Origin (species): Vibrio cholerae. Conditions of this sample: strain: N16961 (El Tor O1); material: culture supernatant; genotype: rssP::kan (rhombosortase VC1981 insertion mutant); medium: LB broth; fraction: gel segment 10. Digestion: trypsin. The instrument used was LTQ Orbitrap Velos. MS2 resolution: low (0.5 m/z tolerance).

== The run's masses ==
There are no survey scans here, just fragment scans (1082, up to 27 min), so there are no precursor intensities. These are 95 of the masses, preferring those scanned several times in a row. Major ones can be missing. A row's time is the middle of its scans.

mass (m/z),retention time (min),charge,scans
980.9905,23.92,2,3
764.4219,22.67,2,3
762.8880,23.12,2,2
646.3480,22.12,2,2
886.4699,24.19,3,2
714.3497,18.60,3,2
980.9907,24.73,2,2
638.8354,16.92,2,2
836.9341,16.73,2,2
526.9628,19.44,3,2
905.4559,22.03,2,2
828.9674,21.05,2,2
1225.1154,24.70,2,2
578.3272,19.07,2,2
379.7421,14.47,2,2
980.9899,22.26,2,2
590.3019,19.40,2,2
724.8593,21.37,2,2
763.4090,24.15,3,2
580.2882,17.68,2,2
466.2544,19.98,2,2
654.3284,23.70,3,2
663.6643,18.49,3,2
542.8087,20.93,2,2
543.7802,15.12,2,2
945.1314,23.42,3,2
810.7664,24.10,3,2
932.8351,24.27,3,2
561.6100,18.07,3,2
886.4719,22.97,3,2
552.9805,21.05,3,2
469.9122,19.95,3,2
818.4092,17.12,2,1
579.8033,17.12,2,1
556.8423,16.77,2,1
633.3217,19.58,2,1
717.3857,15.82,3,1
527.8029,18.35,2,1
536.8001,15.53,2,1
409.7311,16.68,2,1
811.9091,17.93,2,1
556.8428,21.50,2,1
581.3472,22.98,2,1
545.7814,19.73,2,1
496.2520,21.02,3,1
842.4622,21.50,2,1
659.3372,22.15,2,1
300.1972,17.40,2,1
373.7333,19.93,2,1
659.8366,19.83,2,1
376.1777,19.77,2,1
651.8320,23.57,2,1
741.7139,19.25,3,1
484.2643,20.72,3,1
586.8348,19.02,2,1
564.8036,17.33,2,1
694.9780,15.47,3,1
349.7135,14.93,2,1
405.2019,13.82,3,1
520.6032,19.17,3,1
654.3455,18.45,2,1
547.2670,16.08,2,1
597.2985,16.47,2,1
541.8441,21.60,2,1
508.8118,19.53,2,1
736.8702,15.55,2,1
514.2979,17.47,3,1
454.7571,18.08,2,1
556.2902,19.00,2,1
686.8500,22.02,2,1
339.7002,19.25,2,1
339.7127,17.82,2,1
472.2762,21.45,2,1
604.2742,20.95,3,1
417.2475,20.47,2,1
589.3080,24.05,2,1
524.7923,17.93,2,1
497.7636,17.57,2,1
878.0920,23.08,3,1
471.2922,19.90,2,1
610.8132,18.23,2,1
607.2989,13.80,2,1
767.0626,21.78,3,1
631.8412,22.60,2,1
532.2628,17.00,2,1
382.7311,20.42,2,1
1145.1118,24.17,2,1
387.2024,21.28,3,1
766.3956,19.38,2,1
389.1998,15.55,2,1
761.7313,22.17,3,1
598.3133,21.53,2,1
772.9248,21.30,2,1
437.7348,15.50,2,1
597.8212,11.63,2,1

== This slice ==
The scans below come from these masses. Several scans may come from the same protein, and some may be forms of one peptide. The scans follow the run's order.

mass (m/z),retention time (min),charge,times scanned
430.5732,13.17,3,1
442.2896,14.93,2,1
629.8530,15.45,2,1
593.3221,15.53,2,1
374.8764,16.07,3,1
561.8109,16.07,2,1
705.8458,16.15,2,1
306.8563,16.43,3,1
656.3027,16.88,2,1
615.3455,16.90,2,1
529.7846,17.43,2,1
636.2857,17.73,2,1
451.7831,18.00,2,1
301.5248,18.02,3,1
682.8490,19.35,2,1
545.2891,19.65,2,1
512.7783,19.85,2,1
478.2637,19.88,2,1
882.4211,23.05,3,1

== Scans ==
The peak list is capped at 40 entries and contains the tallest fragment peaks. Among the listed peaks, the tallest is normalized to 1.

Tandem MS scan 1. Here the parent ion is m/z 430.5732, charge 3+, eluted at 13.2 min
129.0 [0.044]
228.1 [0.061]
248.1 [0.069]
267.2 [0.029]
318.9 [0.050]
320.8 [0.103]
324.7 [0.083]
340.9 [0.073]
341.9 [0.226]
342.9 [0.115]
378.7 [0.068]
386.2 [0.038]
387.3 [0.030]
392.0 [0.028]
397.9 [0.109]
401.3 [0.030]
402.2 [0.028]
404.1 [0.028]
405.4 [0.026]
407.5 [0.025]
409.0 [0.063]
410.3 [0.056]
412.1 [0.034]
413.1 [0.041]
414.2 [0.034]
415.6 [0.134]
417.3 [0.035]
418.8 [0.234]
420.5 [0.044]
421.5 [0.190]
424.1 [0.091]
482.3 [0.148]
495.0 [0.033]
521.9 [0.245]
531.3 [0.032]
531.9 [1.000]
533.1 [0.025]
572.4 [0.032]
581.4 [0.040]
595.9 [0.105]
What each peak is: 531.9 = y9²⁺; 521.9 = b9²⁺; 482.3 = y8²⁺; 397.9 = y10³⁺; 595.9 = y10²⁺; 324.7 = y5²⁺; 228.1 = b2; 572.4 = b10²⁺
First choice: VKVVSEDRETK, 0.99
Protein: CRM domain-containing protein (VC_0635, Q9KU88)

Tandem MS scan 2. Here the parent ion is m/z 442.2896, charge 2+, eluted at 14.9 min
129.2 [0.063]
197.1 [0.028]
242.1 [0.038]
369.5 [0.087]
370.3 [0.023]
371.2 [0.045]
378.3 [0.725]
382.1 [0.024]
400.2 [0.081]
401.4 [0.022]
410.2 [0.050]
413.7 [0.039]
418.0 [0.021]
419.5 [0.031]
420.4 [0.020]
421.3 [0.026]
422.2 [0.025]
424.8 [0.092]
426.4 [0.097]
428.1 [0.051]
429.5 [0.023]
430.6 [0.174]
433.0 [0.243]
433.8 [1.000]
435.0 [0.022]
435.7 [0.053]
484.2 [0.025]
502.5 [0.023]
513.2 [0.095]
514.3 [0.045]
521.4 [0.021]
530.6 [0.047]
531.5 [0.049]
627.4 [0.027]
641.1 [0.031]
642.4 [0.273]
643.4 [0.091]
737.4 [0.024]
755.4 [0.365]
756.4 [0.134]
What each peak is: 378.3 = y6²⁺; 755.4 = y6; 642.4 = y5; 433.0 = parent-H2O²⁺; 756.4 = y6 isotope; 513.2 = y4; 643.4 = y5 isotope; 400.2 = y3; 371.2 = b3; 242.1 = b2; 484.2 = b4; 382.1 = y3-H2O; 401.4 = y3 isotope
First choice: KIELPRK, 0.95
Protein: CRM domain-containing protein (VC_0635, Q9KU88)

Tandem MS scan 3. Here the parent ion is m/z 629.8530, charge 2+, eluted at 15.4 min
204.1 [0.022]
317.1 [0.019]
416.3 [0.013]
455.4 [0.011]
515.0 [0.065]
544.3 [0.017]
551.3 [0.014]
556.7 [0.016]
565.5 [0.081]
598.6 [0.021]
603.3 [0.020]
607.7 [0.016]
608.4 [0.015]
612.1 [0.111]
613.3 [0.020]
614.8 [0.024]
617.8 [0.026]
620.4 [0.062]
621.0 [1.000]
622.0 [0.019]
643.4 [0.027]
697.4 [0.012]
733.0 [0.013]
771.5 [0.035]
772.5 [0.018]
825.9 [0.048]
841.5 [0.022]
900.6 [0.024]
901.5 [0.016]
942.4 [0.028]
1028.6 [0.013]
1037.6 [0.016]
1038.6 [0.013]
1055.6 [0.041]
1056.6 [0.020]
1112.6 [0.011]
What each peak is: 621.0 = parent-H2O²⁺; 565.5 = y11²⁺; 515.0 = y10²⁺; 1055.6 = b10; 771.5 = y7; 942.4 = b9; 643.4 = y6; 900.6 = y8; 204.1 = y2; 1056.6 = b10 isotope; 772.5 = y7 isotope; 544.3 = y5; 1037.6 = b10-H2O; 901.5 = y8 isotope; 416.3 = y4; 697.4 = b7-H2O
First choice: ETGAEKVQVIGK, 0.99
Protein: CRM domain-containing protein (VC_0635, Q9KU88)

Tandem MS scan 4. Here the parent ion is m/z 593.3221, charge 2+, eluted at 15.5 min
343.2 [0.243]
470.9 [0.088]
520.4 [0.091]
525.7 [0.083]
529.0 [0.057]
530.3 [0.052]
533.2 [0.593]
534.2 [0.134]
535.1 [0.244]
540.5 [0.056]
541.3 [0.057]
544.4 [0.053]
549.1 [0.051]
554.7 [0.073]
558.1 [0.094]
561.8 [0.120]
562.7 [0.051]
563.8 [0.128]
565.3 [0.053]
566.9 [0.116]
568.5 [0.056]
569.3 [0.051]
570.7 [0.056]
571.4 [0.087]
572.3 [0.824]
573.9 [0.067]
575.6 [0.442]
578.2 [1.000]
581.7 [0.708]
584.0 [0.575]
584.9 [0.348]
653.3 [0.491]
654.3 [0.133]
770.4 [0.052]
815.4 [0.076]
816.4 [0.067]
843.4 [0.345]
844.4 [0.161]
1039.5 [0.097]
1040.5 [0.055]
What each peak is: 533.2 = b4; 584.0 = parent-H2O²⁺; 653.3 = y6; 843.4 = b7; 343.2 = y3; 844.4 = b7 isotope; 534.2 = b4 isotope; 654.3 = y6 isotope; 1039.5 = b9; 470.9 = b8²⁺; 815.4 = a7; 1040.5 = b9 isotope
First choice: FNRDPNVPVK, 0.65
Protein: Flagellar basal-body rod protein FlgC (VC_2199, Q9KQ08), if the peptide is right

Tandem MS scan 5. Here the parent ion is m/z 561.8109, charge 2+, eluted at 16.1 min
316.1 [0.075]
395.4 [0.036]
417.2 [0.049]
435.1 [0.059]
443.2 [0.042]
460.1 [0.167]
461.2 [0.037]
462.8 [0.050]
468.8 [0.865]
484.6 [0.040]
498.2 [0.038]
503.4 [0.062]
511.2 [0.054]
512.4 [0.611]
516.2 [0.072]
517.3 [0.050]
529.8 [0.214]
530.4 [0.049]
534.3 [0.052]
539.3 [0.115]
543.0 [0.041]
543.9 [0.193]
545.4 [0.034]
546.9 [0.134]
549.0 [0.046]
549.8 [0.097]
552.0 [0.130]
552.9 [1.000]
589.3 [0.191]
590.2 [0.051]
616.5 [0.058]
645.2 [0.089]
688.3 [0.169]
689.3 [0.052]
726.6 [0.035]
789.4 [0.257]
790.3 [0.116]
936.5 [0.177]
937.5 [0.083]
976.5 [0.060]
What each peak is: 552.9 = parent-H2O²⁺; 468.8 = y8²⁺; 512.4 = y9²⁺; 789.4 = y7; 589.3 = y5; 936.5 = y8; 688.3 = y6; 460.1 = y4; 790.3 = y7 isotope; 645.2 = b6-H2O; 937.5 = y8 isotope; 316.1 = b3-H2O; 516.2 = b5-H2O; 976.5 = b9; 435.1 = b4; 534.3 = b5; 689.3 = y6 isotope; 590.2 = y5 isotope; 417.2 = b4-H2O; 443.2 = y4-NH3; 461.2 = y4 isotope; 395.4 = y7²⁺
First choice: VSFTVEQGKK, 0.99
Protein: Cold shock-like protein CspA (cspA, Q9KN00)

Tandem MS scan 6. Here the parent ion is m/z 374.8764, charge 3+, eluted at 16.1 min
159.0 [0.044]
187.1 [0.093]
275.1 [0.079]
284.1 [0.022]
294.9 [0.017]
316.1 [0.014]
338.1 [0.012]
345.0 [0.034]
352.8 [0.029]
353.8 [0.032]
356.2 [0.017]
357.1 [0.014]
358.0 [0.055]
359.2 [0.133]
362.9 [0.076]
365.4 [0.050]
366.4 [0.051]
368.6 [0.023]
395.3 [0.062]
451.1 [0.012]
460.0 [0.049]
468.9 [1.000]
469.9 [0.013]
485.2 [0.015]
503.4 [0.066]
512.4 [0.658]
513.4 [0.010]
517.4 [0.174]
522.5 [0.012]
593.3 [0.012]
Same neutral mass as scan 5, at another charge and at about the same time. The peaks in common include that scan's y7²⁺, y8²⁺ and y9²⁺.
What each peak is: 468.9 = y8²⁺; 512.4 = y9²⁺; 187.1 = b2; 275.1 = y2; 395.3 = y7²⁺; 159.0 = a2
First choice: VSFTVEQGKK, 0.99
Protein: Cold shock-like protein CspA (cspA, Q9KN00)

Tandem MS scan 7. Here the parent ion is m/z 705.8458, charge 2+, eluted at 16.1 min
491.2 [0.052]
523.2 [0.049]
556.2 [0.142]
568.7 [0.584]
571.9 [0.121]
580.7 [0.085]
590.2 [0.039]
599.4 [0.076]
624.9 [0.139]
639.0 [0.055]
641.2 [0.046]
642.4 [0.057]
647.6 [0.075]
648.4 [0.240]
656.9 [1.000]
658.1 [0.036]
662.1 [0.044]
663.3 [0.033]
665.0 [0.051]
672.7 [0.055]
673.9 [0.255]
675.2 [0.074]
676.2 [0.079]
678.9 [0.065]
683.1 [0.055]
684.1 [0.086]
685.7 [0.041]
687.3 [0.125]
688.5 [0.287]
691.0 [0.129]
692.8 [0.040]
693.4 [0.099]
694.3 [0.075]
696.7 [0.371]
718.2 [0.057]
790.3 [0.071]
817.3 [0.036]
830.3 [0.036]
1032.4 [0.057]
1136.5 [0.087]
What each peak is: 696.7 = parent-H2O²⁺; 571.9 = y11-H2O²⁺; 693.4 = b6; 580.7 = y11²⁺; 676.2 = b6-NH3; 675.2 = b6-H2O; 1032.4 = y10; 718.2 = y7; 491.2 = y5; 590.2 = y6; 817.3 = y8
First choice: SYQTNVQVADASK, 0.99
Protein: Flagellar basal-body rod protein FlgC (VC_2199, Q9KQ08)

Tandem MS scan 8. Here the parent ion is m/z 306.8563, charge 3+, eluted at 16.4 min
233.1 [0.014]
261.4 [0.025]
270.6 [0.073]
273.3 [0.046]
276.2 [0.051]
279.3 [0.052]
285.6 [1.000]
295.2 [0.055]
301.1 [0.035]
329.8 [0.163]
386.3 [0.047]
What each peak is: 285.6 = b5-H2O²⁺; 329.8 = y5²⁺; 386.3 = y6²⁺; 273.3 = y4²⁺; 233.1 = a2
First choice: M[+15.9949]LILTRR, 0.99
Protein: Translational regulator CsrA (csrA, Q9KUH3)

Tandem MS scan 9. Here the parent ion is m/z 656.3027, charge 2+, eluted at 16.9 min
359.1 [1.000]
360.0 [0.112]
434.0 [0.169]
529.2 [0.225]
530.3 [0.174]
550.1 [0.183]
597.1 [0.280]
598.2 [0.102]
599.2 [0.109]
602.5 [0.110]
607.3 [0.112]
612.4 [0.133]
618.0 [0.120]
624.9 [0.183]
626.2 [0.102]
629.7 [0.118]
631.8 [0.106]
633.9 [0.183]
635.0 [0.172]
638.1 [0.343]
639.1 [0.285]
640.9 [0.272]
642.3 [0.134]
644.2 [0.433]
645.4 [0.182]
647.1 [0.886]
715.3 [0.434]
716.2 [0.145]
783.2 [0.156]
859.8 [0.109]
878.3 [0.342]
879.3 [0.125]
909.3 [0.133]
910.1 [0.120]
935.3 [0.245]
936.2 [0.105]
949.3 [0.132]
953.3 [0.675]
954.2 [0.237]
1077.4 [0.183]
What each peak is: 359.1 = y3; 647.1 = parent-H2O²⁺; 953.3 = b9; 715.3 = y7; 878.3 = y8; 597.1 = b5; 935.3 = b9-H2O; 954.2 = b9 isotope; 529.2 = y5; 1077.4 = y10; 434.0 = b4; 783.2 = b7; 716.2 = y7 isotope; 949.3 = y9; 879.3 = y8 isotope; 360.0 = y3 isotope; 936.2 = b9-H2O isotope; 598.2 = b5 isotope
First choice: SM[+15.9949]QAYGEGLPSR, 0.99
Protein: Flagellar basal-body rod protein FlgF (BC353_00870, A0A395U445)

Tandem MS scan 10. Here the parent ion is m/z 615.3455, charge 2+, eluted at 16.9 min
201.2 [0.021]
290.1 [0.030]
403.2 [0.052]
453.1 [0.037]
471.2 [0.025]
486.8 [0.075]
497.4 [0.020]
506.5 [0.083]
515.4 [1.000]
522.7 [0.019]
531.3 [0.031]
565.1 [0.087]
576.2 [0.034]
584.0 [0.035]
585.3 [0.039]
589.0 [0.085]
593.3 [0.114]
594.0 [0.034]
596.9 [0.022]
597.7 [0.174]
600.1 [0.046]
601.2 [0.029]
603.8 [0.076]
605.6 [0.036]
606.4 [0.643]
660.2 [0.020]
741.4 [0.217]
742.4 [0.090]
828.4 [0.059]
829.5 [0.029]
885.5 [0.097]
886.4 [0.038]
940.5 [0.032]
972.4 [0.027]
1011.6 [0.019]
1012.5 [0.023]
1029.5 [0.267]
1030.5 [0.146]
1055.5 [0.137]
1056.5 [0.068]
What each peak is: 515.4 = y10²⁺; 606.4 = parent-H2O²⁺; 1029.5 = y10; 741.4 = y6; 1030.5 = y10 isotope; 1055.5 = b11; 885.5 = y8; 742.4 = y6 isotope; 565.1 = y11²⁺; 506.5 = y10-H2O²⁺; 486.8 = y9²⁺; 1056.5 = b11 isotope; 828.4 = y7; 403.2 = y3; 886.4 = y8 isotope; 940.5 = b10; 531.3 = y4; 290.1 = y2; 829.5 = y7 isotope; 972.4 = y9; 471.2 = b6-H2O; 1012.5 = y10-NH3; 201.2 = b2; 1011.6 = y10-H2O
First choice: TVGSGSPLKIDR, 0.99
Protein: Amino acid ABC transporter substrate-binding protein (peb1A, A0A085SHN6)

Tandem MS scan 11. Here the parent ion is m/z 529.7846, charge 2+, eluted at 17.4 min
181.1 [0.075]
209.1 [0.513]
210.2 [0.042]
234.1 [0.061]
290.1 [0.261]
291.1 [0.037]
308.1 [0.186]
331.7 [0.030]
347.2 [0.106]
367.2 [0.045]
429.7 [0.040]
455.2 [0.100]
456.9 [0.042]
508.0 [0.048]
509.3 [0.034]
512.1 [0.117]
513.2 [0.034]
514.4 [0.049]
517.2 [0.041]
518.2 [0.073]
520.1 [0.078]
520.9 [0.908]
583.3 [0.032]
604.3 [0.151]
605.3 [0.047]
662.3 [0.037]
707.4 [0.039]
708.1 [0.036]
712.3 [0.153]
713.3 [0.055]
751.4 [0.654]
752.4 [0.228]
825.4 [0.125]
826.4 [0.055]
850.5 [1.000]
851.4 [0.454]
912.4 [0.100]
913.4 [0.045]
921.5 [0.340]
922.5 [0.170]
What each peak is: 850.5 = y8; 520.9 = parent-H2O²⁺; 751.4 = y7; 209.1 = b2; 851.4 = y8 isotope; 921.5 = y9; 290.1 = b3-H2O; 752.4 = y7 isotope; 308.1 = b3; 922.5 = y9 isotope; 712.3 = b7; 604.3 = y6; 825.4 = b8; 347.2 = y3; 455.2 = b4; 912.4 = b9; 181.1 = a2; 234.1 = y2; 713.3 = b7 isotope; 826.4 = b8 isotope; 605.3 = y6 isotope; 367.2 = y7-H2O²⁺; 913.4 = b9 isotope; 583.3 = b6
First choice: HAVFGAELSK, 0.99
Protein: Flagellar basal-body rod protein FlgC (VC_2199, Q9KQ08)

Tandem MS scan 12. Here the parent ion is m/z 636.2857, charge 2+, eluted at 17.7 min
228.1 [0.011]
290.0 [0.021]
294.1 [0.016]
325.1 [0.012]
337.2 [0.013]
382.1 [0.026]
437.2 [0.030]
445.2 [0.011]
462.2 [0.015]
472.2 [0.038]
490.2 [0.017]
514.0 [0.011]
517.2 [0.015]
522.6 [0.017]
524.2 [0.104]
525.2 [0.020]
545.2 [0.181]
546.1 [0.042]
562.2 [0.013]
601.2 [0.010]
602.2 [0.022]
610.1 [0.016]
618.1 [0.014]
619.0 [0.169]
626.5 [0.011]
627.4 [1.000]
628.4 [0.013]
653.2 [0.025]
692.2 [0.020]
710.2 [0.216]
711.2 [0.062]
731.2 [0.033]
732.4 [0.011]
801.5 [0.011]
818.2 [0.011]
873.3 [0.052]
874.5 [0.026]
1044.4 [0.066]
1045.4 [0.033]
What each peak is: 627.4 = parent-H2O²⁺; 710.2 = y6; 545.2 = b5-NH3; 619.0 = b6; 524.2 = y4; 1044.4 = y9; 711.2 = y6 isotope; 873.3 = y7; 546.1 = b5-NH3 isotope; 731.2 = b7-NH3; 1045.4 = y9 isotope; 437.2 = y3; 382.1 = b4-NH3; 653.2 = y5; 602.2 = b6-NH3; 290.0 = y2; 692.2 = y6-H2O; 525.2 = y4 isotope; 562.2 = b5; 732.4 = b7-NH3 isotope
First choice: QVGNYGESFDR, 0.99
Protein: Amino acid ABC transporter substrate-binding protein (peb1A, A0A085SHN6)

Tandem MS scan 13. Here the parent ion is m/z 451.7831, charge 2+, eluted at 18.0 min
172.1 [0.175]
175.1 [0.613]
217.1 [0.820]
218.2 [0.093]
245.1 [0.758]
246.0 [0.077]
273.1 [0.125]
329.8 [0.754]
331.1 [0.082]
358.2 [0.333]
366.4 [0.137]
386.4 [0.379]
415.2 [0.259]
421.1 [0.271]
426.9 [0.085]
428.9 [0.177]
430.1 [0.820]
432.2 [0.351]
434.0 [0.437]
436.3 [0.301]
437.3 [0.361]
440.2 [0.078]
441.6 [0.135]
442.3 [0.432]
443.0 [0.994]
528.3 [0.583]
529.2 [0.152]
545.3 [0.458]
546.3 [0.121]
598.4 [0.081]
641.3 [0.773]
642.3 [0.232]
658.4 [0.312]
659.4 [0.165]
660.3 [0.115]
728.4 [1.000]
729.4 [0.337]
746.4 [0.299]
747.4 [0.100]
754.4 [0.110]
Against scan 8, this peptide measures about 16.00 Da lighter. Shared peaks include that scan's y4²⁺, y5²⁺ and y6²⁺.
What each peak is: 728.4 = b6; 443.0 = parent-H2O²⁺; 217.1 = a2; 245.1 = b2; 329.8 = y5²⁺; 175.1 = y1; 545.3 = y4; 386.4 = y6²⁺; 432.2 = y3; 729.4 = b6 isotope; 358.2 = b3; 658.4 = y5; 415.2 = y3-NH3; 659.4 = y5 isotope; 273.1 = y4²⁺; 546.3 = y4 isotope; 754.4 = y6-NH3; 331.1 = y2
First choice: MLILTRR, 0.99
Protein: Translational regulator CsrA (csrA, Q9KUH3)

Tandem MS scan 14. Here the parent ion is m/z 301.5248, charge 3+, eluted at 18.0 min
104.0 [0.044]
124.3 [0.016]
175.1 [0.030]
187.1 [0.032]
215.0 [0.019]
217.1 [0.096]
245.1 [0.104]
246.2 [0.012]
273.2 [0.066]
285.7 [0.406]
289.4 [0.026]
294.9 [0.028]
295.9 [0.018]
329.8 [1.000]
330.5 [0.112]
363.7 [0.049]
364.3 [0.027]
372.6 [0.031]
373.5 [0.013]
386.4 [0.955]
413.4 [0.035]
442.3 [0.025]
The same neutral mass as scan 13, at another charge and at about the same time. Shared peaks include scan 13's b2, y1, y4²⁺, y5²⁺ and y6²⁺.
What each peak is: 329.8 = y5²⁺; 386.4 = y6²⁺; 245.1 = b2; 217.1 = a2; 273.2 = y4²⁺; 175.1 = y1
First choice: MLILTRR, 0.99
Protein: Translational regulator CsrA (csrA, Q9KUH3)

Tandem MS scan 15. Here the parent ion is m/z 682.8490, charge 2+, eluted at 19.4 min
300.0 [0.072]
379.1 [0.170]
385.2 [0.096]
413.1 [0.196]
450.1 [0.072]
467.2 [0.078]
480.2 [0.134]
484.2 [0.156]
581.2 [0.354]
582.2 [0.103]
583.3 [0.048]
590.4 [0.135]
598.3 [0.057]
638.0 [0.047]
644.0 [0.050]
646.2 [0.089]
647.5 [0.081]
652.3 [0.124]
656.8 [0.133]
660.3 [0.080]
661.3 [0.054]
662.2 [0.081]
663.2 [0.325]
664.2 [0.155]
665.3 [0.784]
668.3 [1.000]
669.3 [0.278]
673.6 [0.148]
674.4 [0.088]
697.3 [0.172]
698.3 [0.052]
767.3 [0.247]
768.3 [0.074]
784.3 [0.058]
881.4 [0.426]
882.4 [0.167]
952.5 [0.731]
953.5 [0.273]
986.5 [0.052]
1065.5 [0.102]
What each peak is: 668.3 = y6; 952.5 = y9; 881.4 = y8; 581.2 = y5; 669.3 = y6 isotope; 953.5 = y9 isotope; 767.3 = y7; 413.1 = b4; 697.3 = b7; 379.1 = y3; 882.4 = y8 isotope; 484.2 = b5; 673.6 = parent-H2O²⁺; 590.4 = y11²⁺; 480.2 = y4; 582.2 = y5 isotope; 1065.5 = y10; 385.2 = a4; 647.5 = y12²⁺; 467.2 = b5-NH3; 768.3 = y7 isotope; 300.0 = b3; 784.3 = b8; 598.3 = b6; 986.5 = b10; 698.3 = b7 isotope
First choice: ANNLANVSTTGFR, 0.99
Protein: Flagellar basal-body rod protein FlgF (BC353_00870, A0A395U445)

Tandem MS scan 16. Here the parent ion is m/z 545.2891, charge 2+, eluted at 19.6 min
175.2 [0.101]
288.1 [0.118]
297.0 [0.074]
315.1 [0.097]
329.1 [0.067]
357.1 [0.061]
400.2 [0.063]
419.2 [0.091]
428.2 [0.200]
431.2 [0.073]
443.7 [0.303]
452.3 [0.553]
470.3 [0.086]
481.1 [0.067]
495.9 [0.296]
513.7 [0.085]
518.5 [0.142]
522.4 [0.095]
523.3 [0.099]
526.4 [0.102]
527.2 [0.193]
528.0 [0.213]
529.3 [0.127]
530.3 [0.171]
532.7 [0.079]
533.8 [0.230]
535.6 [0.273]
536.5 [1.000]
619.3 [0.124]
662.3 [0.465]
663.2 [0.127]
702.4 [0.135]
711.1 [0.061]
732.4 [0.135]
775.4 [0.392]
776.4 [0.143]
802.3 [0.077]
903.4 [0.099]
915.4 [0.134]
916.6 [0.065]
What each peak is: 536.5 = parent-H2O²⁺; 452.3 = y7²⁺; 662.3 = y5; 775.4 = y6; 495.9 = y8²⁺; 428.2 = b4; 530.3 = y4-NH3; 776.4 = y6 isotope; 915.4 = b8; 663.2 = y5 isotope; 288.1 = y2; 175.2 = y1; 903.4 = y7; 315.1 = b3; 419.2 = y3; 802.3 = b7; 297.0 = b3-H2O; 916.6 = b8 isotope; 400.2 = a4
First choice: VSQIDQMIR, 0.99
Protein: Chromosome partitioning protein ParA (FXE67_01385, A0A5C9QNA1)

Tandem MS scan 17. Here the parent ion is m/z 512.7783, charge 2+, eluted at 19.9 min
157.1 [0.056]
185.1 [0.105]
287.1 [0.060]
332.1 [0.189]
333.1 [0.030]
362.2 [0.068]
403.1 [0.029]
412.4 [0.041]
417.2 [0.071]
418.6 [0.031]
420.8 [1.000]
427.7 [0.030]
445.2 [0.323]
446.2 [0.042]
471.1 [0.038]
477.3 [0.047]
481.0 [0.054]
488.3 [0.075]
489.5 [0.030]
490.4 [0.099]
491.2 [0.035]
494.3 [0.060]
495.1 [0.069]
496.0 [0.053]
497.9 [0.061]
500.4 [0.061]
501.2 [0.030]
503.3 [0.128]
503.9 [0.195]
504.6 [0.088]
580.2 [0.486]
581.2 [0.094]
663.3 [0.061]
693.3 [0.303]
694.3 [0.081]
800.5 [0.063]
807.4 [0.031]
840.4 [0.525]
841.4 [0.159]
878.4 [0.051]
What each peak is: 420.8 = y8²⁺; 840.4 = y8; 580.2 = y6; 445.2 = b4; 693.3 = y7; 503.9 = parent-H2O²⁺; 332.1 = b3; 841.4 = y8 isotope; 185.1 = b2; 581.2 = y6 isotope; 694.3 = y7 isotope; 488.3 = a5; 417.2 = a4; 362.2 = y4; 663.3 = b6; 157.1 = a2; 878.4 = b9; 477.3 = y9²⁺; 446.2 = b4 isotope; 807.4 = b8
First choice: ALFLAM[+15.9949]SGAK, 0.99
Protein: Flagellar basal-body rod protein FlgF (BC353_00870, A0A395U445)

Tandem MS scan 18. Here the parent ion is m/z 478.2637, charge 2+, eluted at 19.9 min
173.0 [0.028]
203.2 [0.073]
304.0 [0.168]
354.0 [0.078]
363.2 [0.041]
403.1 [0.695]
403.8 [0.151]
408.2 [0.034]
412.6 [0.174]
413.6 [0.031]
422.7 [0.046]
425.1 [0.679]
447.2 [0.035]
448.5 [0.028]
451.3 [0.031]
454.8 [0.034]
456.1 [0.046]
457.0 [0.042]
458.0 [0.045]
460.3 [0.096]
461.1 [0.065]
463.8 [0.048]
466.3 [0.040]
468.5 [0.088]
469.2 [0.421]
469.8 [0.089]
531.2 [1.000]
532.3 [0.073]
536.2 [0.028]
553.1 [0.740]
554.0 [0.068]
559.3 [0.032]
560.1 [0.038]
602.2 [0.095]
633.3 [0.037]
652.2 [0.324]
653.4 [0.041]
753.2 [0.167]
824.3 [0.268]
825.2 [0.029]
What each peak is: 531.2 = y5; 553.1 = b6; 403.1 = y4; 425.1 = b5; 469.2 = parent-H2O²⁺; 652.2 = b7; 824.3 = b9; 304.0 = y3; 753.2 = b8; 602.2 = y6; 354.0 = b4; 532.3 = y5 isotope; 554.0 = b6 isotope; 653.4 = b7 isotope; 408.2 = b5-NH3; 825.2 = b9 isotope; 536.2 = b6-NH3
First choice: GPQAAQVTAL, 0.99
Protein: Cold shock-like protein CspA (cspA, Q9KN00)

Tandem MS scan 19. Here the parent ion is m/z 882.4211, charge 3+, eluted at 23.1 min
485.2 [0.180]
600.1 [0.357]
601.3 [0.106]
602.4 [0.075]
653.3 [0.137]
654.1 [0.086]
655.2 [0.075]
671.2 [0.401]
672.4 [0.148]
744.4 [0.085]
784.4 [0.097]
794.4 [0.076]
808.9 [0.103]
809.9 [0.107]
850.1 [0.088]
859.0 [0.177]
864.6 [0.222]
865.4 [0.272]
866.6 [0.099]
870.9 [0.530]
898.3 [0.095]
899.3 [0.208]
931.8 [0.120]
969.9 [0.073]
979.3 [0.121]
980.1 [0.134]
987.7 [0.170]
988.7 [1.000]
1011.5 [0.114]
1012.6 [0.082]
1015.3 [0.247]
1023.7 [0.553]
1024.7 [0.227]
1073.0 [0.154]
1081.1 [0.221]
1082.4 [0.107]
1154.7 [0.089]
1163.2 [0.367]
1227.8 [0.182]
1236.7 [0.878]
What each peak is: 1023.7 = b20²⁺; 671.2 = y5 or b7; 600.1 = y4; 865.4 = b17-H2O²⁺; 1081.1 = y19²⁺ or b21²⁺; 485.2 = y3 or b5; 987.7 = y17²⁺ or b19²⁺; 653.3 = b7-H2O or y5-H2O; 931.8 = b18²⁺; 1011.5 = y8; 601.3 = y4 isotope; 808.9 = b16-H2O²⁺; 784.4 = y6; 898.3 = y7; 744.4 = b15-H2O²⁺; 1012.6 = y8 isotope; 794.4 = y14²⁺
First choice: ELNGASVC[+57.0215]VQSGTTTELNLADYFR, 0.90
Protein: Amino acid ABC transporter substrate-binding protein (peb1A, A0A085SHN6)

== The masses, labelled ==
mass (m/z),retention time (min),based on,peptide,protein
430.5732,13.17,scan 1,VKVVSEDRETK,CRM domain-containing protein (Q9KU88)
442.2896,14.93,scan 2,KIELPRK,CRM domain-containing protein (Q9KU88)
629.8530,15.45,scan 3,ETGAEKVQVIGK,CRM domain-containing protein (Q9KU88)
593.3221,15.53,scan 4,FNRDPNVPVK (uncertain),"Flagellar basal-body rod protein FlgC (Q9KQ08), if the peptide is right"
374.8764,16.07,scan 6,VSFTVEQGKK,cspA
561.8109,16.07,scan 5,VSFTVEQGKK,cspA
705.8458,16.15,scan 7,SYQTNVQVADASK,Flagellar basal-body rod protein FlgC (Q9KQ08)
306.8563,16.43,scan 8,M[+15.9949]LILTRR,csrA
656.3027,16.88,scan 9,SM[+15.9949]QAYGEGLPSR,Flagellar basal-body rod protein FlgF (A0A395U445)
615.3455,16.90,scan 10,TVGSGSPLKIDR,peb1A
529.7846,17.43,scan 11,HAVFGAELSK,Flagellar basal-body rod protein FlgC (Q9KQ08)
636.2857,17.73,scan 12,QVGNYGESFDR,peb1A
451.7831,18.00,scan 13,MLILTRR,csrA
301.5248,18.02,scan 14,MLILTRR,csrA
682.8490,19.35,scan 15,ANNLANVSTTGFR,Flagellar basal-body rod protein FlgF (A0A395U445)
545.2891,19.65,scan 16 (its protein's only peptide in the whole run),VSQIDQMIR,Chromosome partitioning protein ParA (A0A5C9QNA1) (rests on one peptide)
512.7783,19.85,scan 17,ALFLAM[+15.9949]SGAK,Flagellar basal-body rod protein FlgF (A0A395U445)
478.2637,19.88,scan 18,GPQAAQVTAL,cspA
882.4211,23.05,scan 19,ELNGASVC[+57.0215]VQSGTTTELNLADYFR,peb1A

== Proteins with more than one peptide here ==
- Scans 1, 2 and 3: 3 peptides of CRM domain-containing protein (VC_0635, Q9KU88). These scans cover residues 49-59, 69-80 and 92-98 of its 98 residues.
- Scans 5, 6 and 18: 2 peptides of Cold shock-like protein CspA (cspA, Q9KN00). These scans cover residues 51-70 of its 70 residues.
- Scans 7 and 11: 2 peptides of Flagellar basal-body rod protein FlgC (VC_2199, Q9KQ08). These scans cover residues 46-55 and 115-127 of its 138 residues. Scan 4 may belong here too.
- Scans 9, 15 and 17: 3 peptides of Flagellar basal-body rod protein FlgF (BC353_00870, A0A395U445). These scans cover residues 4-13, 23-35 and 43-54 of its 249 residues.
- Scans 10, 12 and 19: 3 peptides of Amino acid ABC transporter substrate-binding protein (peb1A, A0A085SHN6). These scans cover residues 145-168 and 302-324 of its 342 residues.